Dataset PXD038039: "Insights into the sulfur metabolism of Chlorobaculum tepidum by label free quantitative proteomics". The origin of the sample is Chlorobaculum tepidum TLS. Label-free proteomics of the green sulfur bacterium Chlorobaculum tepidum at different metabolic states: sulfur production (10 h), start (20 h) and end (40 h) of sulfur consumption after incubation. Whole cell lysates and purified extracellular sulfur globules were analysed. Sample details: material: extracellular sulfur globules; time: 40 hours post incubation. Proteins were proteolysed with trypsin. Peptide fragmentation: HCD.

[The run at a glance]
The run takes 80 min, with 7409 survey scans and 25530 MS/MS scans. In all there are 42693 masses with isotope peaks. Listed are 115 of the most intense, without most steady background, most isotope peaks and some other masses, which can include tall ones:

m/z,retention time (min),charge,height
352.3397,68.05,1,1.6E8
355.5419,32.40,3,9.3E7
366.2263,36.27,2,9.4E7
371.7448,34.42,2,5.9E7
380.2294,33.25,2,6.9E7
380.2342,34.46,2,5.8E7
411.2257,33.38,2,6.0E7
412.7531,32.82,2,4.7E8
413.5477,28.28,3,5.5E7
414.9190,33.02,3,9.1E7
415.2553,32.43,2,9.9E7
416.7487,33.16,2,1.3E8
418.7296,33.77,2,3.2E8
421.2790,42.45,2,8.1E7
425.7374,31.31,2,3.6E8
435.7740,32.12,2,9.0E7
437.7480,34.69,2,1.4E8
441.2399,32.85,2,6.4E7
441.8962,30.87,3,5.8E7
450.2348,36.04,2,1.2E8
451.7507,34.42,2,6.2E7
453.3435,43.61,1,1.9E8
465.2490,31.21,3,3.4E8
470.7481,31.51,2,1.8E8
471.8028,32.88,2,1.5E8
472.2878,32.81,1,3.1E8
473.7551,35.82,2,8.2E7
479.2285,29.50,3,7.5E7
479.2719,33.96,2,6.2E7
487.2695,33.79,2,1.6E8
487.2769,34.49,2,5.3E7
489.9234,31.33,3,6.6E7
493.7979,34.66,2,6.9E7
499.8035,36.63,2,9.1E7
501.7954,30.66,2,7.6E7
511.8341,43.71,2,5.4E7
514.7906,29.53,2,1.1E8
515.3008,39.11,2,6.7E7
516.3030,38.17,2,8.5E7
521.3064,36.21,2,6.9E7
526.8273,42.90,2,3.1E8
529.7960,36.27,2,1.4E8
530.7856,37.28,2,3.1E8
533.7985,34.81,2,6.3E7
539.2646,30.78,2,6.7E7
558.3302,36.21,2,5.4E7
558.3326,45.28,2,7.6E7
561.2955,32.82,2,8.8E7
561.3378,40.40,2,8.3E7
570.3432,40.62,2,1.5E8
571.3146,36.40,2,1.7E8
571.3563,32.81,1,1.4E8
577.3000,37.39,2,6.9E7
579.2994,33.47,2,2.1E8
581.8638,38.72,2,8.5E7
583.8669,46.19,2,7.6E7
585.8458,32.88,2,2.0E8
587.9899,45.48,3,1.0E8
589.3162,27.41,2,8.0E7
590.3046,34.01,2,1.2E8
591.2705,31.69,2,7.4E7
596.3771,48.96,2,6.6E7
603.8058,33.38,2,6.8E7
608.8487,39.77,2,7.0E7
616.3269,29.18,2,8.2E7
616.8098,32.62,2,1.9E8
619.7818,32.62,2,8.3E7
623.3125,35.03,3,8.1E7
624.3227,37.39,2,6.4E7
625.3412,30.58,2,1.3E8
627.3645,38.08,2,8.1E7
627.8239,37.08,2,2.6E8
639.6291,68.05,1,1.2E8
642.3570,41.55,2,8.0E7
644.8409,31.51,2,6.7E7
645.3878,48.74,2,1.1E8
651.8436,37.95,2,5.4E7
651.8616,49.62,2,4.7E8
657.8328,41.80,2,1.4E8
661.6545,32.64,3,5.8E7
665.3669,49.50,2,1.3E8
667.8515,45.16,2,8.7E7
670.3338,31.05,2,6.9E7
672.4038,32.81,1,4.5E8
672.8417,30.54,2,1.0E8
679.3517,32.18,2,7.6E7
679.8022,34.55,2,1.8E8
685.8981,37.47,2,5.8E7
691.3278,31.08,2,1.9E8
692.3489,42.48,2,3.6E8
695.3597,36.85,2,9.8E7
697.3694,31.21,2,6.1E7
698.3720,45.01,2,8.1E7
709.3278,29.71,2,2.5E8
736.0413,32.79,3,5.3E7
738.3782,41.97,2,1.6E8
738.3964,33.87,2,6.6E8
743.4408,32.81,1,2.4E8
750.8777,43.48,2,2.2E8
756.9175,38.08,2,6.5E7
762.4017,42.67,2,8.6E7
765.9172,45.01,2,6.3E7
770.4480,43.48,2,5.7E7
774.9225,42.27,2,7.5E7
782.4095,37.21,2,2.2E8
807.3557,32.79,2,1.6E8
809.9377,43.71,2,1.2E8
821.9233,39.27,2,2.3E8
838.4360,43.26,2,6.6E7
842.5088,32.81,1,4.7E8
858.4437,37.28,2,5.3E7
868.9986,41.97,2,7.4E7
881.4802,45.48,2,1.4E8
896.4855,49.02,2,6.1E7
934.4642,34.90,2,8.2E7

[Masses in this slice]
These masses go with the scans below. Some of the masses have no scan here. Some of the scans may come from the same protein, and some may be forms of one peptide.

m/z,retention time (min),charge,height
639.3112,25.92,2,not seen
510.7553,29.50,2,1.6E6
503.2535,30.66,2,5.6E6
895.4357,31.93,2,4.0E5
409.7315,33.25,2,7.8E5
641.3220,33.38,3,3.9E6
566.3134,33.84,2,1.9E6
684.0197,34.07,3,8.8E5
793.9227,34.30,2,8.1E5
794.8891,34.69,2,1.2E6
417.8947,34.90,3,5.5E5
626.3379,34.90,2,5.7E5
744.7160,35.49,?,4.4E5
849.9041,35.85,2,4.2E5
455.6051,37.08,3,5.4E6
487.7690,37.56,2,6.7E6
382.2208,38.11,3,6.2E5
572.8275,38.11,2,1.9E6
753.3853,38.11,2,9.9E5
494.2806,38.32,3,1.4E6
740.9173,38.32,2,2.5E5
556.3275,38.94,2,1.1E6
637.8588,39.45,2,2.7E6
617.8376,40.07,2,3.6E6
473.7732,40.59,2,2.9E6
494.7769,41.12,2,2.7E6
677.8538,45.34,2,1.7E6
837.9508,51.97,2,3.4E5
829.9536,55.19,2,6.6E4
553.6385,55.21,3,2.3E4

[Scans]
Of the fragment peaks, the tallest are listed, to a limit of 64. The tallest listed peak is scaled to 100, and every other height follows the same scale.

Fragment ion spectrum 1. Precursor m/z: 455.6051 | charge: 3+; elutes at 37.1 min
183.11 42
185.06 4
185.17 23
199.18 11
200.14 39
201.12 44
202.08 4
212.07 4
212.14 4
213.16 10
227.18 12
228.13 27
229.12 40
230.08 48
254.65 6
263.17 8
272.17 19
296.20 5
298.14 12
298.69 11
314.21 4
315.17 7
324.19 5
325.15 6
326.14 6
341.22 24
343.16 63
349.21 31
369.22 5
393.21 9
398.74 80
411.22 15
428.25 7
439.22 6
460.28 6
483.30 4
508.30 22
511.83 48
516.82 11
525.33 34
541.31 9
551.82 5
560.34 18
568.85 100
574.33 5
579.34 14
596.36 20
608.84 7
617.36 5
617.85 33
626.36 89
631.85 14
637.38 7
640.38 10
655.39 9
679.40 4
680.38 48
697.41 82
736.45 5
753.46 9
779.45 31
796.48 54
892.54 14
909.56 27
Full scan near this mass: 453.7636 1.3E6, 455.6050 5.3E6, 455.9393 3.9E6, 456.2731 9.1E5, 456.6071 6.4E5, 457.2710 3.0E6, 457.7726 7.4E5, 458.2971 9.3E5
Leading candidate: LDNLLVTAPRPR (confident)
Protein: Schlafen AlbA-2 domain-containing protein (CT0676, Q8KEL2)
Peak annotations: y2 (272.17), y4 (525.33), y4^2+ (263.17), y5 (596.36), y5^2+ (298.69), y6 (697.41), y6^2+ (349.21), y7 (796.48), y7^2+ (398.74), y8 (909.56), y9^2+ (511.83), y10^2+ (568.85), y11^2+ (626.36), b2 (229.12), b3 (343.16), y4-NH3 (508.30), y4-NH3^2+ (254.65), y5-NH3 (579.34), y6-H2O (679.40), y6-NH3 (680.38), y7-NH3 (779.45), y8-NH3 (892.54), y10-NH3^2+ (560.34), y11-H2O^2+ (617.36), y11-NH3^2+ (617.85), b3-H2O (325.15), b3-NH3 (326.14), b4-NH3 (439.22), a2 (201.12), a3 (315.17), internal LV-CO (185.17), internal LL-CO (199.18), internal NL-CO (200.14), internal DN-CO (202.08), internal LV (213.16), internal LL (227.18), internal NL (228.13), internal DN (230.08), internal LVT-H2O (296.20), internal LVT (314.21), internal NLL (341.22)

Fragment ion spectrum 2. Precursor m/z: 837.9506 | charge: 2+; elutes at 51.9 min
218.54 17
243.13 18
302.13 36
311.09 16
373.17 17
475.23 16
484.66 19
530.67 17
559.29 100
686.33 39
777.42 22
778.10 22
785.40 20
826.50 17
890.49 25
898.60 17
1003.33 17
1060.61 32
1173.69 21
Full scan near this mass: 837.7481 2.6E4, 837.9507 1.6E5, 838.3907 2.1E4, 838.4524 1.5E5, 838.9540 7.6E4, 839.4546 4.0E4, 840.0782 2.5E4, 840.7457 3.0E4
Leading candidate: SDVAELAVLSLW[Oxidation]VEK (likely)
Protein: NAD(P)-binding domain-containing protein (CT2065, Q8KAU0), if the peptide is right
Peak annotations: y6 (777.42), y7 (890.49), y9 (1060.61), y10 (1173.69), b3 (302.13), b4 (373.17), b7 (686.33), b8 (785.40), y4-H2O (559.29), internal EL (243.13)

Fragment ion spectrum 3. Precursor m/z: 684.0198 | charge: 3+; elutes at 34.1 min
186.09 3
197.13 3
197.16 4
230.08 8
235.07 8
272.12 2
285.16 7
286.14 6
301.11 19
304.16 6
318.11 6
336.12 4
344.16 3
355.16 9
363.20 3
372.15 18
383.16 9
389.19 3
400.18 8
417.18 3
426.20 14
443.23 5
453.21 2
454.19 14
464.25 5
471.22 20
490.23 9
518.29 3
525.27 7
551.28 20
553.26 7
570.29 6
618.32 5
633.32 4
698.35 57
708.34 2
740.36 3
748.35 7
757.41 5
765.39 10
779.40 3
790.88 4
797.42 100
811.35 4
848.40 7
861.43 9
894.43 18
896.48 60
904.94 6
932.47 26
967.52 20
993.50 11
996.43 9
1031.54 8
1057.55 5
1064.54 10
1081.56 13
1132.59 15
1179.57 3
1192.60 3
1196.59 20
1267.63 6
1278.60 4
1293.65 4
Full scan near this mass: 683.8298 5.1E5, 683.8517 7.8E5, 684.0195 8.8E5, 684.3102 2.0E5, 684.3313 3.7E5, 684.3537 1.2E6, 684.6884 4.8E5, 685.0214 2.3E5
Leading candidate: KLIDTGETQAVEFKGEER (confident)
Protein: Schlafen AlbA-2 domain-containing protein (CT0676, Q8KEL2)
Peak annotations: y2 (304.16), y4 (490.23), y5 (618.32), y6 (765.39), y7 (894.43), y8 (993.50), y9 (1064.54), y10 (1192.60), y11 (1293.65), y13^2+ (740.36), y14^2+ (790.88), y15^2+ (848.40), y16^2+ (904.94), b7 (757.41), b10 (1057.55)
Further peaks fit a co-eluting peptide: VADNAVVFSTSTR, 2+, precursor 683.85. Ions: b3 (286.14), y3 (363.20), b4 (400.18), y4 (464.25), b5 (471.22), y5 (551.28), b6 (570.29), y6 (698.35), y7 (797.42), y8 (896.48), y9 (967.52), y10 (1081.56), y11 (1196.59), y12 (1267.63)

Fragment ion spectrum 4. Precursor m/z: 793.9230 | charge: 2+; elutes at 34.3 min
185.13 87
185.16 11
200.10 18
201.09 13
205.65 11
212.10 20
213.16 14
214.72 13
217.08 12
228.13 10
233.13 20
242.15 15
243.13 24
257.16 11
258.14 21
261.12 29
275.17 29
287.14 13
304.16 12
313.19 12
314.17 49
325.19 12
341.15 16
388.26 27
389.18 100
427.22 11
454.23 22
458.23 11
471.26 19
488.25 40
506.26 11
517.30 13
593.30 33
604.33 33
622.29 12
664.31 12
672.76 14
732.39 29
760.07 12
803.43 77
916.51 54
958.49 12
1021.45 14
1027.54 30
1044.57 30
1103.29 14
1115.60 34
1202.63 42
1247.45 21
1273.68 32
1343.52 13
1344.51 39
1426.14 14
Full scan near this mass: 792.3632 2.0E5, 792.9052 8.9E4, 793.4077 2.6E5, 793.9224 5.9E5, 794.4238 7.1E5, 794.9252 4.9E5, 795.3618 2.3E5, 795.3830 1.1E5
Leading candidate: ALEASAQLAQSEIQK (confident)
Protein: Nucleoid-associated protein CT0805 (CT0805, Q8KE85)
Peak annotations: y2 (275.17), y3 (388.26), y4 (517.30), y5 (604.33), y6 (732.39), y7 (803.43), y8 (916.51), y9 (1044.57), y10 (1115.60), y11 (1202.63), y12 (1273.68), b2 (185.13), b3 (314.17), y2-H2O (257.16), y2-NH3 (258.14), y9-NH3 (1027.54), b5-H2O (454.23), internal AQ (200.10), internal EA (201.09), internal SE (217.08), internal QL (242.15), internal LE (243.13), internal SAQ (287.14), internal AQL (313.19), internal QSEI (458.23)

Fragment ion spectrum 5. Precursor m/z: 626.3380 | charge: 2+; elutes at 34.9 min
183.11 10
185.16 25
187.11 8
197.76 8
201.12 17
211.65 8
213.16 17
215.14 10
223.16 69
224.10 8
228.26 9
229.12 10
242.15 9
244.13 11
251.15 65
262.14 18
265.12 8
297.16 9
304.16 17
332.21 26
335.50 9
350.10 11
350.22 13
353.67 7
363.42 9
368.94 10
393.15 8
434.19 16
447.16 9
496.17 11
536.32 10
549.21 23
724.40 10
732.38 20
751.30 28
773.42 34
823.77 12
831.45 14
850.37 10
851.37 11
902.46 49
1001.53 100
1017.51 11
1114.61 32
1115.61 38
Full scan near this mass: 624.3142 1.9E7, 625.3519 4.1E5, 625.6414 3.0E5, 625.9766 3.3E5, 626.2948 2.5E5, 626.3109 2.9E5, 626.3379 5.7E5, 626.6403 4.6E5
Leading candidate: HLVEAGLVEER (confident)
Protein: Schlafen AlbA-2 domain-containing protein (CT0676, Q8KEL2)
Peak annotations: y2 (304.16), y7 (773.42), y8 (902.46), y9 (1001.53), y10 (1114.61), b2 (251.15), b3 (350.22), b3-H2O (332.21), a2 (223.16), internal LV-CO (185.16), internal VE-CO (201.12), internal LV (213.16), internal VE (229.12), internal AGL (242.15), y10 isotope (1115.61)

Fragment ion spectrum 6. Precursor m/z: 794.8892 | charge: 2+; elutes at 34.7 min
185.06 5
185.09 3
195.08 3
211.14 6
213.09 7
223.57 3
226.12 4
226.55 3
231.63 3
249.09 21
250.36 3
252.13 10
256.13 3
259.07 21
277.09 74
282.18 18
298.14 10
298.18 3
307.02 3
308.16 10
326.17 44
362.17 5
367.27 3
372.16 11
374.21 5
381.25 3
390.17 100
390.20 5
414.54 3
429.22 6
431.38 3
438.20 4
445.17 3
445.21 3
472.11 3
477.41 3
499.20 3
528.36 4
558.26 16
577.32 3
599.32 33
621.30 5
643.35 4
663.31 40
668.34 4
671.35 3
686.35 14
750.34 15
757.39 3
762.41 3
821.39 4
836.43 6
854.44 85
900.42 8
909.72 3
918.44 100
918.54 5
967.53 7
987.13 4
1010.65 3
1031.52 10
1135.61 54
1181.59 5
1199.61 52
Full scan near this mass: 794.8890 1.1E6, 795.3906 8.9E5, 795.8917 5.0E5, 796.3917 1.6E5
Leading candidate: M[Oxidation]EIPAIPASPQGM[Oxidation]SK (confident)
Protein: DUF4412 domain-containing protein (CT0109, Q8KG59)
Peak annotations: y4 (438.20), y6 (663.31), y7 (750.34), y8 (821.39), y9 (918.44), y10 (1031.52), y12 (1199.61), b2 (277.09), b3 (390.17), b5 (558.26), b6 (671.35), y4-CH4SO (374.21), y6-CH4SO (599.32), y7-CH4SO (686.35), y8-CH4SO (757.39), y9-CH4SO (854.44), y9-H2O (900.42), y10-CH4SO (967.53), y12-CH4SO (1135.61), y12-H2O (1181.59), b2-CH4SO (213.09), b2-H2O (259.07), b3-CH4SO (326.17), b3-H2O (372.16), a2 (249.09), a3 (362.17), a6 (643.35), internal SP (185.09), internal IP (211.14), internal PQ (226.12), internal PAS (256.13), internal IPA (282.18)

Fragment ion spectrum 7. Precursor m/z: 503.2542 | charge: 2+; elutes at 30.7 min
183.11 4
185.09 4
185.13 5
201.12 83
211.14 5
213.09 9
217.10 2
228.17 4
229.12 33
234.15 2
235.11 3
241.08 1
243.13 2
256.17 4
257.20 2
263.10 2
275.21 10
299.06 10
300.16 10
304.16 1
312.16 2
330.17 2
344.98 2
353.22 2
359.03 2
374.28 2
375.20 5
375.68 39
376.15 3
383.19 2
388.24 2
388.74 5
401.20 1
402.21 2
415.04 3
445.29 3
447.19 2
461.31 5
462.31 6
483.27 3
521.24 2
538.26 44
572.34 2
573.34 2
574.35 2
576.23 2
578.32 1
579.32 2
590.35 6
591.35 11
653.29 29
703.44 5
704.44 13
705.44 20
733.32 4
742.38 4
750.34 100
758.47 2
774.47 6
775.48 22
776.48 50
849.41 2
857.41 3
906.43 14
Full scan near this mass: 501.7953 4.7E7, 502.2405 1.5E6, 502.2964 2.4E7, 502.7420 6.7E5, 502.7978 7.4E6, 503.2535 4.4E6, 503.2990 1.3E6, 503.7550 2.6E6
Leading candidate: VGVPDYAER (confident)
Protein: Schlafen AlbA-2 domain-containing protein (CT0676, Q8KEL2)
Peak annotations: y2 (304.16), y3 (375.20), y4 (538.26), y5 (653.29), y6 (750.34), y6^2+ (375.68), y7 (849.41), y8 (906.43), b3 (256.17), b4 (353.22), y4-NH3 (521.24), y6-NH3 (733.32), a3 (228.17), internal VPD (312.16), internal PDY (376.15), internal PDYA (447.19), internal PDYAE (576.23)
Further peaks fit a co-eluting peptide: DLALESVKK, 2+, precursor 501.80. Ions: b2 (229.12), y2 (275.21), b3 (300.16), y3 (374.28), y4 (461.31), y5 (590.35), y6 (703.44), y7 (774.47)

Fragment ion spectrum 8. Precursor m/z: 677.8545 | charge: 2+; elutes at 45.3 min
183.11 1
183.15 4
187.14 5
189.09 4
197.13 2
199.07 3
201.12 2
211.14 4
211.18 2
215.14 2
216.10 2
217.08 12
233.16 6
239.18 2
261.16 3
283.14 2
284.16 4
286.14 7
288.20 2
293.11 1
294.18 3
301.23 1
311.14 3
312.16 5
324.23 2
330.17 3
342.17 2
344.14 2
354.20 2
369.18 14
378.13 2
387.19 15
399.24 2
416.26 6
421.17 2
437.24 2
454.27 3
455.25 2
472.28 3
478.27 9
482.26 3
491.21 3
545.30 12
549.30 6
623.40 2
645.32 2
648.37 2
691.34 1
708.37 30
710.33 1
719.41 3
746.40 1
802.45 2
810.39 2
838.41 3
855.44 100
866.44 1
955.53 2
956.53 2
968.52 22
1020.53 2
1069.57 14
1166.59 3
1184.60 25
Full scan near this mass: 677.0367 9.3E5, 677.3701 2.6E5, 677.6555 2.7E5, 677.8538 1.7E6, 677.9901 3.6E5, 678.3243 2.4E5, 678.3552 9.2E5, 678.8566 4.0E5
Leading candidate: GIDTIFYEQLR (confident)
Protein: Schlafen AlbA-2 domain-containing protein (CT0676, Q8KEL2)
Peak annotations: y2 (288.20), y3 (416.26), y4 (545.30), y5 (708.37), y6 (855.44), y7 (968.52), y8 (1069.57), y9 (1184.60), b3 (286.14), b4 (387.19), y3-NH3 (399.24), y5-NH3 (691.34), y6-NH3 (838.41), y9-H2O (1166.59), b4-H2O (369.18), b5-H2O (482.26), internal TI-CO (187.14), internal DT-CO (189.09), internal TI-H2O (197.13), internal DT-H2O (199.07), internal TI (215.14), internal DT (217.08), internal IF-CO (233.16), internal IF (261.16), internal FY-CO (283.14), internal YE (293.11), internal FY (311.14), internal IDT-H2O (312.16), internal IDT (330.17), internal YEQ (421.17)

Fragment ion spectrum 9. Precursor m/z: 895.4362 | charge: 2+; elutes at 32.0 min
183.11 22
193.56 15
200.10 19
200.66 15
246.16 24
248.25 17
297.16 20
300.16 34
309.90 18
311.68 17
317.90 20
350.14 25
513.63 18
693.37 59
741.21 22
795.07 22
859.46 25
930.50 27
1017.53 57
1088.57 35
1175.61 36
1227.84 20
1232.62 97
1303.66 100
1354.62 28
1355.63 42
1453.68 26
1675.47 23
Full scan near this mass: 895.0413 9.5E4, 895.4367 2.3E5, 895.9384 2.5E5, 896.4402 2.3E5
Leading candidate: ESAAQAGSASASVNEALAR (probable)
Protein: YknX-like C-terminal permuted SH3-like domain-containing protein (CT1221, Q8KD34)
Peak annotations: y2 (246.16), y8 (859.46), y9 (930.50), y10 (1017.53), y11 (1088.57), y12 (1175.61), y13 (1232.62), y14 (1303.66), internal AQ (200.10)

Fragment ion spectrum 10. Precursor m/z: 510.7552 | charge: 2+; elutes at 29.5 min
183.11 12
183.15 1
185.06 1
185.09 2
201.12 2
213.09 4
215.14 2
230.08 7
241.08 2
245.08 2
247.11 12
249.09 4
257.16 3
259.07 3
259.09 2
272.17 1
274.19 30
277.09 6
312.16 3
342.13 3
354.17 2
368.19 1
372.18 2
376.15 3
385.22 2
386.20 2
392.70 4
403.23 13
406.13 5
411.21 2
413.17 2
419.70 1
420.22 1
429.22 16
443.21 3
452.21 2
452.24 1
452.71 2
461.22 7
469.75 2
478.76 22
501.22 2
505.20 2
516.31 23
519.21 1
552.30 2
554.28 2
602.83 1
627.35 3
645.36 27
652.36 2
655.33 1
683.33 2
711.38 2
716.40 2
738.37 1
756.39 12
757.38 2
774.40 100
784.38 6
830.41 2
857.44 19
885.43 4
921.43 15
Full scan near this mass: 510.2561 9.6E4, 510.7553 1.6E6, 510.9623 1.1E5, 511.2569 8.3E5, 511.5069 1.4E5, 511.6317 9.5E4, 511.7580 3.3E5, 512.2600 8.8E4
Leading candidate: VM[Oxidation]EEIEVR (confident)
Protein: Schlafen AlbA-2 domain-containing protein (CT0676, Q8KEL2)
Peak annotations: y2 (274.19), y3 (403.23), y4 (516.31), y5 (645.36), y6 (774.40), y7 (921.43), y7^2+ (461.22), b2 (247.11), b3 (376.15), b4 (505.20), y2-NH3 (257.16), y3-H2O (385.22), y3-NH3 (386.20), y5-H2O (627.35), y6-H2O (756.39), y6-NH3 (757.38), y7-CH4SO (857.44), y7-CH4SO^2+ (429.22), y7-H2O^2+ (452.21), y7-NH3^2+ (452.71), b2-CH4SO (183.11), b3-CH4SO (312.16), b5-CH4SO (554.28), b6-CH4SO (683.33), prec-CH4SO^2+ (478.76), internal EE-H2O (241.08), internal M[Oxidation]E-CO (249.09), internal M[Oxidation]E-H2O (259.07), internal EE (259.09), internal M[Oxidation]E (277.09), internal EEI-H2O (354.17), internal EEI (372.18), internal M[Oxidation]EE (406.13), internal EEIE (501.22), internal M[Oxidation]EEI (519.21)

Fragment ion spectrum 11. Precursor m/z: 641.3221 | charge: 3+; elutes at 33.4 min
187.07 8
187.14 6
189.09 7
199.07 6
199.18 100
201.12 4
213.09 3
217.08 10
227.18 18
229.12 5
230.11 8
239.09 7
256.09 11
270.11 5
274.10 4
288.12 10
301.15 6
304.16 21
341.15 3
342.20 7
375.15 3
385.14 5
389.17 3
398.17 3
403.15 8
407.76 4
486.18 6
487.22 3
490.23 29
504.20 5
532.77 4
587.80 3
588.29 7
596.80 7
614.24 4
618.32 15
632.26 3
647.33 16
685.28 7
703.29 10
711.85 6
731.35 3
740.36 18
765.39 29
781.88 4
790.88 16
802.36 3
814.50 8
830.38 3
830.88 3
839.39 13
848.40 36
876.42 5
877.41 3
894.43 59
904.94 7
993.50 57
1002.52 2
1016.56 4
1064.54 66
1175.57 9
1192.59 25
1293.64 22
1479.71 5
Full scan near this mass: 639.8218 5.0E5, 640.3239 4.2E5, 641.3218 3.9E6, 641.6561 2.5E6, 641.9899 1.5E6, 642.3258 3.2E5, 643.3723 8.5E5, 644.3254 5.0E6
Compared with scan 3, this peptide measures about 128.09 Da lighter. Recurring here: that scan's y8, y9, y10, y11, y13^2+, y14^2+, y15^2+ and y16^2+.
Leading candidate: LIDTGETQAVEFKGEER (confident)
Protein: Schlafen AlbA-2 domain-containing protein (CT0676, Q8KEL2)
Peak annotations: y2 (304.16), y4 (490.23), y5 (618.32), y6 (765.39), y7 (894.43), y8 (993.50), y9 (1064.54), y9^2+ (532.77), y10 (1192.59), y10^2+ (596.80), y11 (1293.64), y11^2+ (647.33), y12^2+ (711.85), y13 (1479.71), y13^2+ (740.36), y14^2+ (790.88), y15^2+ (848.40), y16^2+ (904.94), b2 (227.18), b3 (342.20), y5-NH3^2+ (301.15), y7-H2O (876.42), y7-NH3 (877.41), y10-NH3 (1175.57), y10-H2O^2+ (587.80), y10-NH3^2+ (588.29), y13-H2O^2+ (731.35), y14-H2O^2+ (781.88), y15-H2O^2+ (839.39), a2 (199.18), internal GE (187.07), internal DT-CO (189.09), internal DT-H2O (199.07), internal ID-CO (201.12), internal DT (217.08), internal ID (229.12), internal TQ (230.11), internal DTG-H2O (256.09), internal TGE-H2O (270.11), internal DTG (274.10), internal TGE (288.12), internal TGET (389.17), internal DTGE (403.15)

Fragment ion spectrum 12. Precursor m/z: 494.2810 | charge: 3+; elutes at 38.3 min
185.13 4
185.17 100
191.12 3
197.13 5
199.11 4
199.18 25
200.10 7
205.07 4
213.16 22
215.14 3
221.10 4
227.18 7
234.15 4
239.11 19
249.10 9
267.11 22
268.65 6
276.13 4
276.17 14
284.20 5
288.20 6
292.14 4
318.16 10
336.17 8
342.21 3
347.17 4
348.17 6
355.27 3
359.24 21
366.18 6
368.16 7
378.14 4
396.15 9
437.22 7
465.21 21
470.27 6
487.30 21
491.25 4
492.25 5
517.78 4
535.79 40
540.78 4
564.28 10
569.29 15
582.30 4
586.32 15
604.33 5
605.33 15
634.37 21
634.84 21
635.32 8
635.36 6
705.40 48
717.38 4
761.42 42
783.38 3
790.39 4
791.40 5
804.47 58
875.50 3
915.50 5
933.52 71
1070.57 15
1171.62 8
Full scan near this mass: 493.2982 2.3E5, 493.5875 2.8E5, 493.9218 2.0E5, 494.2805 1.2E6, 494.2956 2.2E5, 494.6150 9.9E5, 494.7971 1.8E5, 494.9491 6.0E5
Leading candidate: LVPTHEVAFQALR (confident)
Protein: Schlafen AlbA-2 domain-containing protein (CT0676, Q8KEL2)
Peak annotations: y2 (288.20), y3 (359.24), y4 (487.30), y5 (634.37), y6 (705.40), y7 (804.47), y8 (933.52), y9 (1070.57), y9^2+ (535.79), y10 (1171.62), y10^2+ (586.32), y11^2+ (634.84), b2 (213.16), y3-NH3 (342.21), y4-NH3 (470.27), y8-H2O (915.50), a2 (185.17), internal AL (185.13), internal VP (197.13), internal PT (199.11), internal QA (200.10), internal TH-H2O (221.10), internal TH (239.11), internal HE-H2O (249.10), internal HE (267.11), internal FQ (276.13), internal PTH-H2O (318.16), internal PTH (336.17), internal AFQ (347.17), internal HEV-H2O (348.17), internal HEV (366.18), internal THE (368.16), internal HEVA (437.22), internal PTHE (465.21), internal PTHEV (564.28), internal PTHEVA (635.32)

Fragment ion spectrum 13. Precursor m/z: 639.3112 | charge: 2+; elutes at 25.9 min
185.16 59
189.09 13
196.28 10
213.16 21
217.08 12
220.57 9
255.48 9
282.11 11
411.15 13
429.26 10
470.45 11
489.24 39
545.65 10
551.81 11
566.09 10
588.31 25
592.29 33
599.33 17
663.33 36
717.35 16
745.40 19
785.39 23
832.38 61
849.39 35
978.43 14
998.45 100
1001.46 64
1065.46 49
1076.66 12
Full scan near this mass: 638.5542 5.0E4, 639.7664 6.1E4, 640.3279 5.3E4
Leading candidate: LVSEGEAGGGM[Oxidation]VR (probable)
Protein: Nucleoid-associated protein CT0805 (CT0805, Q8KE85)
Peak annotations: y6 (592.29), y7 (663.33), y9 (849.39), y10 (978.43), y11 (1065.46), b2 (213.16), y7-CH4SO (599.33), y9-CH4SO (785.39), y11-CH4SO (1001.46), a2 (185.16)

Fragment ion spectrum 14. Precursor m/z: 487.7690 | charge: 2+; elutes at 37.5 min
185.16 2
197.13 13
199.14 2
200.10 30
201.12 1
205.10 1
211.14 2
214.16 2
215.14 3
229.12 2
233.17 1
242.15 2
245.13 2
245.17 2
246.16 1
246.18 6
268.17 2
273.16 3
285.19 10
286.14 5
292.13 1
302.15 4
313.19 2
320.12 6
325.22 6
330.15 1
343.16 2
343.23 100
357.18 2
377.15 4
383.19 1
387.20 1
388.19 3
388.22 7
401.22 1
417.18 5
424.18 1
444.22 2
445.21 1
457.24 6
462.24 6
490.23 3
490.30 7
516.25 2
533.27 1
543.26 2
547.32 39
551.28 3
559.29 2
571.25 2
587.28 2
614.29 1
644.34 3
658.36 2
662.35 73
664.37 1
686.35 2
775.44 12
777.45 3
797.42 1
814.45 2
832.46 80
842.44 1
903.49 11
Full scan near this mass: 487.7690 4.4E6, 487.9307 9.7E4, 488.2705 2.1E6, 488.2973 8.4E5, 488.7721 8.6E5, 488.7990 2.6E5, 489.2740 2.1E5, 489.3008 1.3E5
Leading candidate: AAGLDGFPVK (confident)
Protein: DUF4412 domain-containing protein (CT0109, Q8KG59)
Peak annotations: y2 (246.18), y3 (343.23), y4 (490.30), y5 (547.32), y6 (662.35), y7 (775.44), y7^2+ (388.22), y8 (832.46), y9 (903.49), b3 (200.10), b4 (313.19), y3-H2O (325.22), y6-H2O (644.34), y8-H2O (814.45), b7-H2O (614.29), a4 (285.19), internal PV (197.13), internal LD-CO (201.12), internal GF (205.10), internal LD (229.12), internal AGL (242.15), internal FP (245.13), internal GLD (286.14), internal GFP (302.15), internal DGF (320.12), internal GLDG (343.16), internal AGLD (357.18), internal GFPV (401.22), internal DGFP (417.18)

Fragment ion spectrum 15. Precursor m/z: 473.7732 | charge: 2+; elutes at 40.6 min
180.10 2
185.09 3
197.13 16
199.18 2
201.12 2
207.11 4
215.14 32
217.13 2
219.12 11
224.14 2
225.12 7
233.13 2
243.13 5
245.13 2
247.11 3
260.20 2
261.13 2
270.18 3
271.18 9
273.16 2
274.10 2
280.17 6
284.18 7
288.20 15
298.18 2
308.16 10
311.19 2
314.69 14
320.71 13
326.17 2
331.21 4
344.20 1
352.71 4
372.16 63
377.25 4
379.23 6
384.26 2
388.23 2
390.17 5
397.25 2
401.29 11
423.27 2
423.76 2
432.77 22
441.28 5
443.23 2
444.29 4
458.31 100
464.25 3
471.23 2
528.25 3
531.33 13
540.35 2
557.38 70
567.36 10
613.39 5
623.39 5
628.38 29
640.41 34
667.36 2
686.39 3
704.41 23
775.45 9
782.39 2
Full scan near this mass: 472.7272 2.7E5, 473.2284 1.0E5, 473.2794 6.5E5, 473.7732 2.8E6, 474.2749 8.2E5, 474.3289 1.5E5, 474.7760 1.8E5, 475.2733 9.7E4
Leading candidate: ELM[Oxidation]VGLLR (confident)
Protein: Schlafen AlbA-2 domain-containing protein (CT0676, Q8KEL2)
Peak annotations: y2 (288.20), y3 (401.29), y4 (458.31), y5 (557.38), y6 (704.41), y6^2+ (352.71), b2 (243.13), b3 (390.17), y2-NH3 (271.18), y3-NH3 (384.26), y4-NH3 (441.28), y5-NH3 (540.35), y6-CH4SO (640.41), y6-CH4SO^2+ (320.71), y6-NH3^2+ (344.20), b2-H2O (225.12), b3-CH4SO (326.17), b3-H2O (372.16), b4-H2O (471.23), b5-H2O (528.25), a2 (215.14), internal M[Oxidation]V-CO (219.12), internal LM[Oxidation]-CO (233.13), internal M[Oxidation]V (247.11), internal LM[Oxidation] (261.13), internal VGL (270.18)

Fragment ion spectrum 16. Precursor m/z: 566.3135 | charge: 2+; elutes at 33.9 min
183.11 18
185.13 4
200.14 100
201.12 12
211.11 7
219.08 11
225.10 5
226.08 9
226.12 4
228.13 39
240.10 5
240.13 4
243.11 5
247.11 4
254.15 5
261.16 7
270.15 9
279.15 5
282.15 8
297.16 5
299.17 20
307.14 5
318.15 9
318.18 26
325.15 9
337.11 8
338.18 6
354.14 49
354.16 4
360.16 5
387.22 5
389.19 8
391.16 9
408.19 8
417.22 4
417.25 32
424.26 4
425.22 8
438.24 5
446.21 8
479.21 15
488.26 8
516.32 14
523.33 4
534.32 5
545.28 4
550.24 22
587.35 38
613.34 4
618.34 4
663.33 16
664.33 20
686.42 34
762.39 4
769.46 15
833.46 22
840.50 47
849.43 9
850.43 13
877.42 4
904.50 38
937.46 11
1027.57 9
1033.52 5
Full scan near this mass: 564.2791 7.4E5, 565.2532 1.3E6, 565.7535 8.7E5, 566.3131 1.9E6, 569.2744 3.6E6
Leading candidate: NLAM[Oxidation]VAVVGNK (confident)
Protein: Aspartokinase/homoserine dehydrogenase (CT2030, Q8KAX1)
Peak annotations: y2 (261.16), y3 (318.18), y4 (417.25), y5 (516.32), y6 (587.35), y7 (686.42), y8 (833.46), y9 (904.50), b2 (228.13), b3 (299.17), b4 (446.21), b5 (545.28), y8-CH4SO (769.46), y9-CH4SO (840.50), b2-NH3 (211.11), b3-NH3 (282.15), a2 (200.14), prec-CH4SO^2+ (534.32), internal LA (185.13), internal AM[Oxidation] (219.08), internal M[Oxidation]V (247.11), internal AM[Oxidation]V (318.15), internal AM[Oxidation]VA (389.19), internal M[Oxidation]VAV (417.22)

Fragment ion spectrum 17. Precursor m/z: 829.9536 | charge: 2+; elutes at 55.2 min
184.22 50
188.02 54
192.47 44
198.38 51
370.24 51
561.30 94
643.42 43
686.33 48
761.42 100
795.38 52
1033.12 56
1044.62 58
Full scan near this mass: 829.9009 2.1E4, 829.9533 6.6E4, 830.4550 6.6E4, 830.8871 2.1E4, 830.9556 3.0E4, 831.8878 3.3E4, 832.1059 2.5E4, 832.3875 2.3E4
Leading candidate: SDVAELAVLSLWVEK (probable)
Protein: NAD(P)-binding domain-containing protein (CT2065, Q8KAU0)
Peak annotations: y4 (561.30), y6 (761.42), y9 (1044.62), b7 (686.33)

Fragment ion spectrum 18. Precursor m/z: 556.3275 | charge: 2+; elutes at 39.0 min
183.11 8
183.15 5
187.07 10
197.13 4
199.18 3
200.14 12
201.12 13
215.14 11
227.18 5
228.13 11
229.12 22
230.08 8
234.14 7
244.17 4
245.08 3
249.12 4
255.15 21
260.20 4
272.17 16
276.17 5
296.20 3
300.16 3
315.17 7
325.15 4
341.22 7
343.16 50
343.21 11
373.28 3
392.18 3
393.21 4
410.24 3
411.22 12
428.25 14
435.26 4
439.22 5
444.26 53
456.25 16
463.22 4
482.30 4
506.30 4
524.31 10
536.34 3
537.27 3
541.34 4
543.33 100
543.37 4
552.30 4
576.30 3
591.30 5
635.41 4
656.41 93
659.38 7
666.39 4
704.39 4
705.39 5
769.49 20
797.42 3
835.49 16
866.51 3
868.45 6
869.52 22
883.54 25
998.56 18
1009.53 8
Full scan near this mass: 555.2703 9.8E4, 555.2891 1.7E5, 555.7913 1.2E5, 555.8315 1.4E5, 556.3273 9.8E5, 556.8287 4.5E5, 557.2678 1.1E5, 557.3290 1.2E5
Compared with scan 1, this peptide measures about 253.15 Da lighter. The peaks in common include scan 1's b2, b3 and y2. Moved by the same mass: scan 1's y5 to 343.21 (y3 here), y6 to 444.26 (y4 here), y7 to 543.33 (y5 here), y8 to 656.41 (y6 here).
Leading candidate: LDNLLVTAPR (confident)
Protein: Schlafen AlbA-2 domain-containing protein (CT0676, Q8KEL2)
Peak annotations: y2 (272.17), y3 (343.21), y4 (444.26), y5 (543.33), y6 (656.41), y7 (769.49), y8 (883.54), y9 (998.56), b2 (229.12), b3 (343.16), b4 (456.25), y2-NH3 (255.15), y8-NH3 (866.51), b3-H2O (325.15), b4-NH3 (439.22), b5-NH3 (552.30), a2 (201.12), a3 (315.17), a4 (428.25), internal LL-CO (199.18), internal NL-CO (200.14), internal LL (227.18), internal NL (228.13), internal DN (230.08), internal NLL (341.22)

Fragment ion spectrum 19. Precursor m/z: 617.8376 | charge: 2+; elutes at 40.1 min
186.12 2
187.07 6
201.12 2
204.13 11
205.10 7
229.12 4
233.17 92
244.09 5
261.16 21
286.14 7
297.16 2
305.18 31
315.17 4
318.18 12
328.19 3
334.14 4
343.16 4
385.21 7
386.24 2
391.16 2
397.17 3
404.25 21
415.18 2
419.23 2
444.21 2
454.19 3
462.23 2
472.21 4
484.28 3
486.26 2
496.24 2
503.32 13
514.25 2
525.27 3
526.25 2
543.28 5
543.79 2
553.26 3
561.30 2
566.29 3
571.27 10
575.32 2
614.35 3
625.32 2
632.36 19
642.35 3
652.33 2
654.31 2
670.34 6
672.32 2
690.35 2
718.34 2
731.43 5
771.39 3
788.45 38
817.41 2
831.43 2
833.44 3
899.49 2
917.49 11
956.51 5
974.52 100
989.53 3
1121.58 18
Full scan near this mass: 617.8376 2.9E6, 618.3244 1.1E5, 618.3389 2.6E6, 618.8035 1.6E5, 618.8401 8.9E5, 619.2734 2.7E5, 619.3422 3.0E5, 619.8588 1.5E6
Leading candidate: LFGEGVEVVTGK (confident)
Protein: NAD(P)-binding domain-containing protein (CT2065, Q8KAU0)
Peak annotations: y2 (204.13), y3 (305.18), y4 (404.25), y5 (503.32), y6 (632.36), y7 (731.43), y8 (788.45), y9 (917.49), y10 (974.52), y11 (1121.58), y11^2+ (561.30), b2 (261.16), b3 (318.18), b8 (831.43), y2-H2O (186.12), y4-H2O (386.24), y6-H2O (614.35), y9-H2O (899.49), y10-H2O (956.51), a2 (233.17), internal GE (187.07), internal VT (201.12), internal FG (205.10), internal VE (229.12), internal GEG (244.09), internal EGV (286.14), internal VEV (328.19), internal FGE (334.14), internal GEGV (343.16), internal GVEV (385.21), internal FGEG (391.16), internal EGVE (415.18)

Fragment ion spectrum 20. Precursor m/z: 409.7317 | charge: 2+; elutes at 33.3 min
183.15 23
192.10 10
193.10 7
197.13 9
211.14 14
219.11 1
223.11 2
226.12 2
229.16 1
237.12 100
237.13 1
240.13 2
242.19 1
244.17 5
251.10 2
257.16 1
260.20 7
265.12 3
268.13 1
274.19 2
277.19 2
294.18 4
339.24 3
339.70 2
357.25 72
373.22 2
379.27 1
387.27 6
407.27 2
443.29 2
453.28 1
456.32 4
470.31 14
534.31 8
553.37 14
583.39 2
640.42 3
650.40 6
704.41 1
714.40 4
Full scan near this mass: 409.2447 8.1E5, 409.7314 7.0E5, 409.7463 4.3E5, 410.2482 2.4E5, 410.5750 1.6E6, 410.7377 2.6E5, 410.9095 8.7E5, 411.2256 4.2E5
Leading candidate: NGIM[Oxidation]LVR (probable)
Protein: Membrane protein, putative (CT0363, Q8KFG3)
Peak annotations: y2 (274.19), y3 (387.27), y4 (534.31), y6 (704.41), y4-CH4SO (470.31), y5-CH4SO (583.39), y6-CH4SO (640.42), b3-NH3 (268.13), a3 (257.16)

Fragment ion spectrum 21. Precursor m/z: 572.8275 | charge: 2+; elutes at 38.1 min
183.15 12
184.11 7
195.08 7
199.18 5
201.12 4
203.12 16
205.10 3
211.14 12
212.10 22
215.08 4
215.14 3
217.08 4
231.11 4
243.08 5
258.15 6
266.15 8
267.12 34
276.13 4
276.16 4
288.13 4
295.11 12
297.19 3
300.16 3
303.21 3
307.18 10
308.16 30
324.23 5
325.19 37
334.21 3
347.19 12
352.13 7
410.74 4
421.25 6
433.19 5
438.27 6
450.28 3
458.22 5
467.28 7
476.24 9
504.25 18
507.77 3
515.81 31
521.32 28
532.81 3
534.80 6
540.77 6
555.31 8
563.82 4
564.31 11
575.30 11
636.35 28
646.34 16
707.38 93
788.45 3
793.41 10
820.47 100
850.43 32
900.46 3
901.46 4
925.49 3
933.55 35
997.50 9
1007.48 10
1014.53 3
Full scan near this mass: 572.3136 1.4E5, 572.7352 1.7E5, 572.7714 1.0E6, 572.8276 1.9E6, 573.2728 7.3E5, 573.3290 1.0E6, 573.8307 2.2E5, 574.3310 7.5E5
Leading candidate: NPLLADAFKR (confident)
Protein: Schlafen AlbA-2 domain-containing protein (CT0676, Q8KEL2)
Peak annotations: y2 (303.21), y3 (450.28), y4 (521.32), y5 (636.35), y6 (707.38), y7 (820.47), y7^2+ (410.74), y8 (933.55), y8^2+ (467.28), y9^2+ (515.81), b2 (212.10), b3 (325.19), b4 (438.27), b2-NH3 (195.08), b3-H2O (307.18), b3-NH3 (308.16), b4-NH3 (421.25), a2 (184.11), a3 (297.19), prec-H2O^2+ (563.82), prec-NH3^2+ (564.31), internal PL-CO (183.15), internal PL (211.14), internal LAD (300.16), internal PLL (324.23)
Further peaks fit a co-eluting peptide: M[Oxidation]FGFAVEAEK, 2+, precursor 572.77. Ions: y2 (276.16), b2 (295.11), y3 (347.19), b3 (352.13), y4 (476.24), y5 (575.30), y6 (646.34), y7 (793.41), y8 (850.43), y9 (997.50)

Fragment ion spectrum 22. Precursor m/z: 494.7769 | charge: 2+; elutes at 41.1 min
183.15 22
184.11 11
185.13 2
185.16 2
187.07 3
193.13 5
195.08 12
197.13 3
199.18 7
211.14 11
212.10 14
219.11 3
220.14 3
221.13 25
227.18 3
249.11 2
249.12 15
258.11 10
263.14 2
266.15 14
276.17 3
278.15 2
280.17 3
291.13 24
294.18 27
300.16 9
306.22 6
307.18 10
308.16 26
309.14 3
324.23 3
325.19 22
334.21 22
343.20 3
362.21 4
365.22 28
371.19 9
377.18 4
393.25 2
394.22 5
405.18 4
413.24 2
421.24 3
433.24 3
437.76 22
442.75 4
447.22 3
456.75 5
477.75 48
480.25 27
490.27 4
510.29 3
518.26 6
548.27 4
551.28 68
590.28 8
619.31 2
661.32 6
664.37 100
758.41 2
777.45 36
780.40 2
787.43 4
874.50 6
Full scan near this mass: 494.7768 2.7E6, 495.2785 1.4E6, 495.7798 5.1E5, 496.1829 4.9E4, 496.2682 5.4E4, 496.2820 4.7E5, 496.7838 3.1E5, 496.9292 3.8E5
Relative to scan 21, this peptide measures about 156.10 Da lighter. The peaks in common include that scan's b2 and b3. Shifted by that mass: that scan's y3 to 294.18 (y2 here), y4 to 365.22 (y3 here), y5 to 480.25 (y4 here), y6 to 551.28 (y5 here), y7 to 664.37 (y6 here).
Leading candidate: NPLLADAFK (confident)
Protein: Schlafen AlbA-2 domain-containing protein (CT0676, Q8KEL2)
Peak annotations: y2 (294.18), y3 (365.22), y4 (480.25), y5 (551.28), y6 (664.37), y7 (777.45), y8 (874.50), y8^2+ (437.76), b2 (212.10), b3 (325.19), y2-H2O (276.17), b2-NH3 (195.08), b3-H2O (307.18), b3-NH3 (308.16), b4-NH3 (421.24), a2 (184.11), internal PL-CO (183.15), internal LA (185.13), internal AD (187.07), internal LL-CO (199.18), internal PL (211.14), internal AF (219.11), internal LL (227.18), internal ADA (258.11), internal LAD (300.16), internal PLL (324.23), internal LADA (371.19), internal ADAF (405.18), internal LLAD (413.24), internal PLLAD (510.29)

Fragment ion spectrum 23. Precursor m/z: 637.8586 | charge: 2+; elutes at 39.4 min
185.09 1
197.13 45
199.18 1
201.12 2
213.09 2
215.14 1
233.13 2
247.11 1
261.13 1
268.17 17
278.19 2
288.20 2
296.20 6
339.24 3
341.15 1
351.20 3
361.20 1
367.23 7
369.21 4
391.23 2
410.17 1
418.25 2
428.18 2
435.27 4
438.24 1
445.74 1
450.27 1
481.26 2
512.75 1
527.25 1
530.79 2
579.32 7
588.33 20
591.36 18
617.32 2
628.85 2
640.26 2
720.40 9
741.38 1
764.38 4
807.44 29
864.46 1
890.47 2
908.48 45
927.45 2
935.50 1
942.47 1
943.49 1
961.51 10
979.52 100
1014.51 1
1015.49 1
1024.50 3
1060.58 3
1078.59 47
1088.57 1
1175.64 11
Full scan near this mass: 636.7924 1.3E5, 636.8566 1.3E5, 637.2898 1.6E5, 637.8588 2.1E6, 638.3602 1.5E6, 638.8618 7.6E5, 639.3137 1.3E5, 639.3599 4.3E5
Leading candidate: VPVATSEGVFLR (confident)
Protein: Schlafen AlbA-2 domain-containing protein (CT0676, Q8KEL2)
Peak annotations: y2 (288.20), y3 (435.27), y5 (591.36), y6 (720.40), y7 (807.44), y8 (908.48), y9 (979.52), y10 (1078.59), y11 (1175.64), y11^2+ (588.33), b2 (197.13), b3 (296.20), b4 (367.23), b8 (741.38), y3-NH3 (418.25), y8-H2O (890.47), y8-H2O^2+ (445.74), y9-H2O (961.51), y9-H2O^2+ (481.26), y10-H2O (1060.58), y10-H2O^2+ (530.79), y11-H2O^2+ (579.32), b3-H2O (278.19), b5-H2O (450.27), a4 (339.24), prec-H2O^2+ (628.85), internal PVA (268.17), internal PVAT (369.21)

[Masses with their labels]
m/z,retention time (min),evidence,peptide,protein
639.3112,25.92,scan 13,LVSEGEAGGGM[Oxidation]VR,CT0805
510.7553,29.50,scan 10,VM[Oxidation]EEIEVR,Schlafen AlbA-2 domain-containing protein (Q8KEL2)
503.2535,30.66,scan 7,VGVPDYAER,Schlafen AlbA-2 domain-containing protein (Q8KEL2)
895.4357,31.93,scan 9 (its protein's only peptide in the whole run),ESAAQAGSASASVNEALAR,YknX-like C-terminal permuted SH3-like domain-containing protein (Q8KD34) (rests on one peptide)
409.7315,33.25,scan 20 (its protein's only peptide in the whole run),NGIM[Oxidation]LVR,"Membrane protein, putative (Q8KFG3) (rests on one peptide)"
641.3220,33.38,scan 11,LIDTGETQAVEFKGEER,Schlafen AlbA-2 domain-containing protein (Q8KEL2)
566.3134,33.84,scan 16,NLAM[Oxidation]VAVVGNK,Aspartokinase/homoserine dehydrogenase (Q8KAX1)
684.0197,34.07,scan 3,KLIDTGETQAVEFKGEER,Schlafen AlbA-2 domain-containing protein (Q8KEL2)
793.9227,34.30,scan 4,ALEASAQLAQSEIQK,CT0805
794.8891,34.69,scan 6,M[Oxidation]EIPAIPASPQGM[Oxidation]SK,DUF4412 domain-containing protein (Q8KG59)
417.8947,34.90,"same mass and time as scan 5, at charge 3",HLVEAGLVEER,Schlafen AlbA-2 domain-containing protein (Q8KEL2)
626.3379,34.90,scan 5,HLVEAGLVEER,Schlafen AlbA-2 domain-containing protein (Q8KEL2)
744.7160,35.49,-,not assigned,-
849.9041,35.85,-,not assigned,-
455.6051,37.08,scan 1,LDNLLVTAPRPR,Schlafen AlbA-2 domain-containing protein (Q8KEL2)
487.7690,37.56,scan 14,AAGLDGFPVK,DUF4412 domain-containing protein (Q8KG59)
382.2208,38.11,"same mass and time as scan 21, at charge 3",NPLLADAFKR,Schlafen AlbA-2 domain-containing protein (Q8KEL2)
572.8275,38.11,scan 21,NPLLADAFKR,Schlafen AlbA-2 domain-containing protein (Q8KEL2)
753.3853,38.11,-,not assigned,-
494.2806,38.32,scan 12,LVPTHEVAFQALR,Schlafen AlbA-2 domain-containing protein (Q8KEL2)
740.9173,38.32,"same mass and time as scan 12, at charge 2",LVPTHEVAFQALR,Schlafen AlbA-2 domain-containing protein (Q8KEL2)
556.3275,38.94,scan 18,LDNLLVTAPR,Schlafen AlbA-2 domain-containing protein (Q8KEL2)
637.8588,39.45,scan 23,VPVATSEGVFLR,Schlafen AlbA-2 domain-containing protein (Q8KEL2)
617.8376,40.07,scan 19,LFGEGVEVVTGK,NAD(P)-binding domain-containing protein (Q8KAU0)
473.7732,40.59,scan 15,ELM[Oxidation]VGLLR,Schlafen AlbA-2 domain-containing protein (Q8KEL2)
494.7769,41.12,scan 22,NPLLADAFK,Schlafen AlbA-2 domain-containing protein (Q8KEL2)
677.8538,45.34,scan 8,GIDTIFYEQLR,Schlafen AlbA-2 domain-containing protein (Q8KEL2)
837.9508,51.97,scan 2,SDVAELAVLSLW[Oxidation]VEK (uncertain),"NAD(P)-binding domain-containing protein (Q8KAU0), if the peptide is right"
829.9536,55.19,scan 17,SDVAELAVLSLWVEK,NAD(P)-binding domain-containing protein (Q8KAU0)
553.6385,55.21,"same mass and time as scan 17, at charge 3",SDVAELAVLSLWVEK,NAD(P)-binding domain-containing protein (Q8KAU0)

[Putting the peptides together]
- Scans 1, 3, 5, 7, 8, 10, 11, 12, 15, 18, 21, 22 and 23: 13 peptides of Schlafen AlbA-2 domain-containing protein (CT0676, Q8KEL2). These scans cover residues 8-25, 113-124, 232-244, 261-268, 277-293, 337-358, 368-378 and 460-470 of its 565 residues.
- Scans 4 and 13: 2 peptides of Nucleoid-associated protein CT0805 (CT0805, Q8KE85). These scans cover residues 30-42 and 78-92 of its 111 residues.
- Scans 6 and 14: 2 peptides of DUF4412 domain-containing protein (CT0109, Q8KG59). These scans cover residues 196-205 and 239-253 of its 273 residues.
- Scans 17 and 19: 2 peptides of NAD(P)-binding domain-containing protein (CT2065, Q8KAU0). These scans cover residues 48-59 and 191-205 of its 233 residues. Scan 2 may belong here too.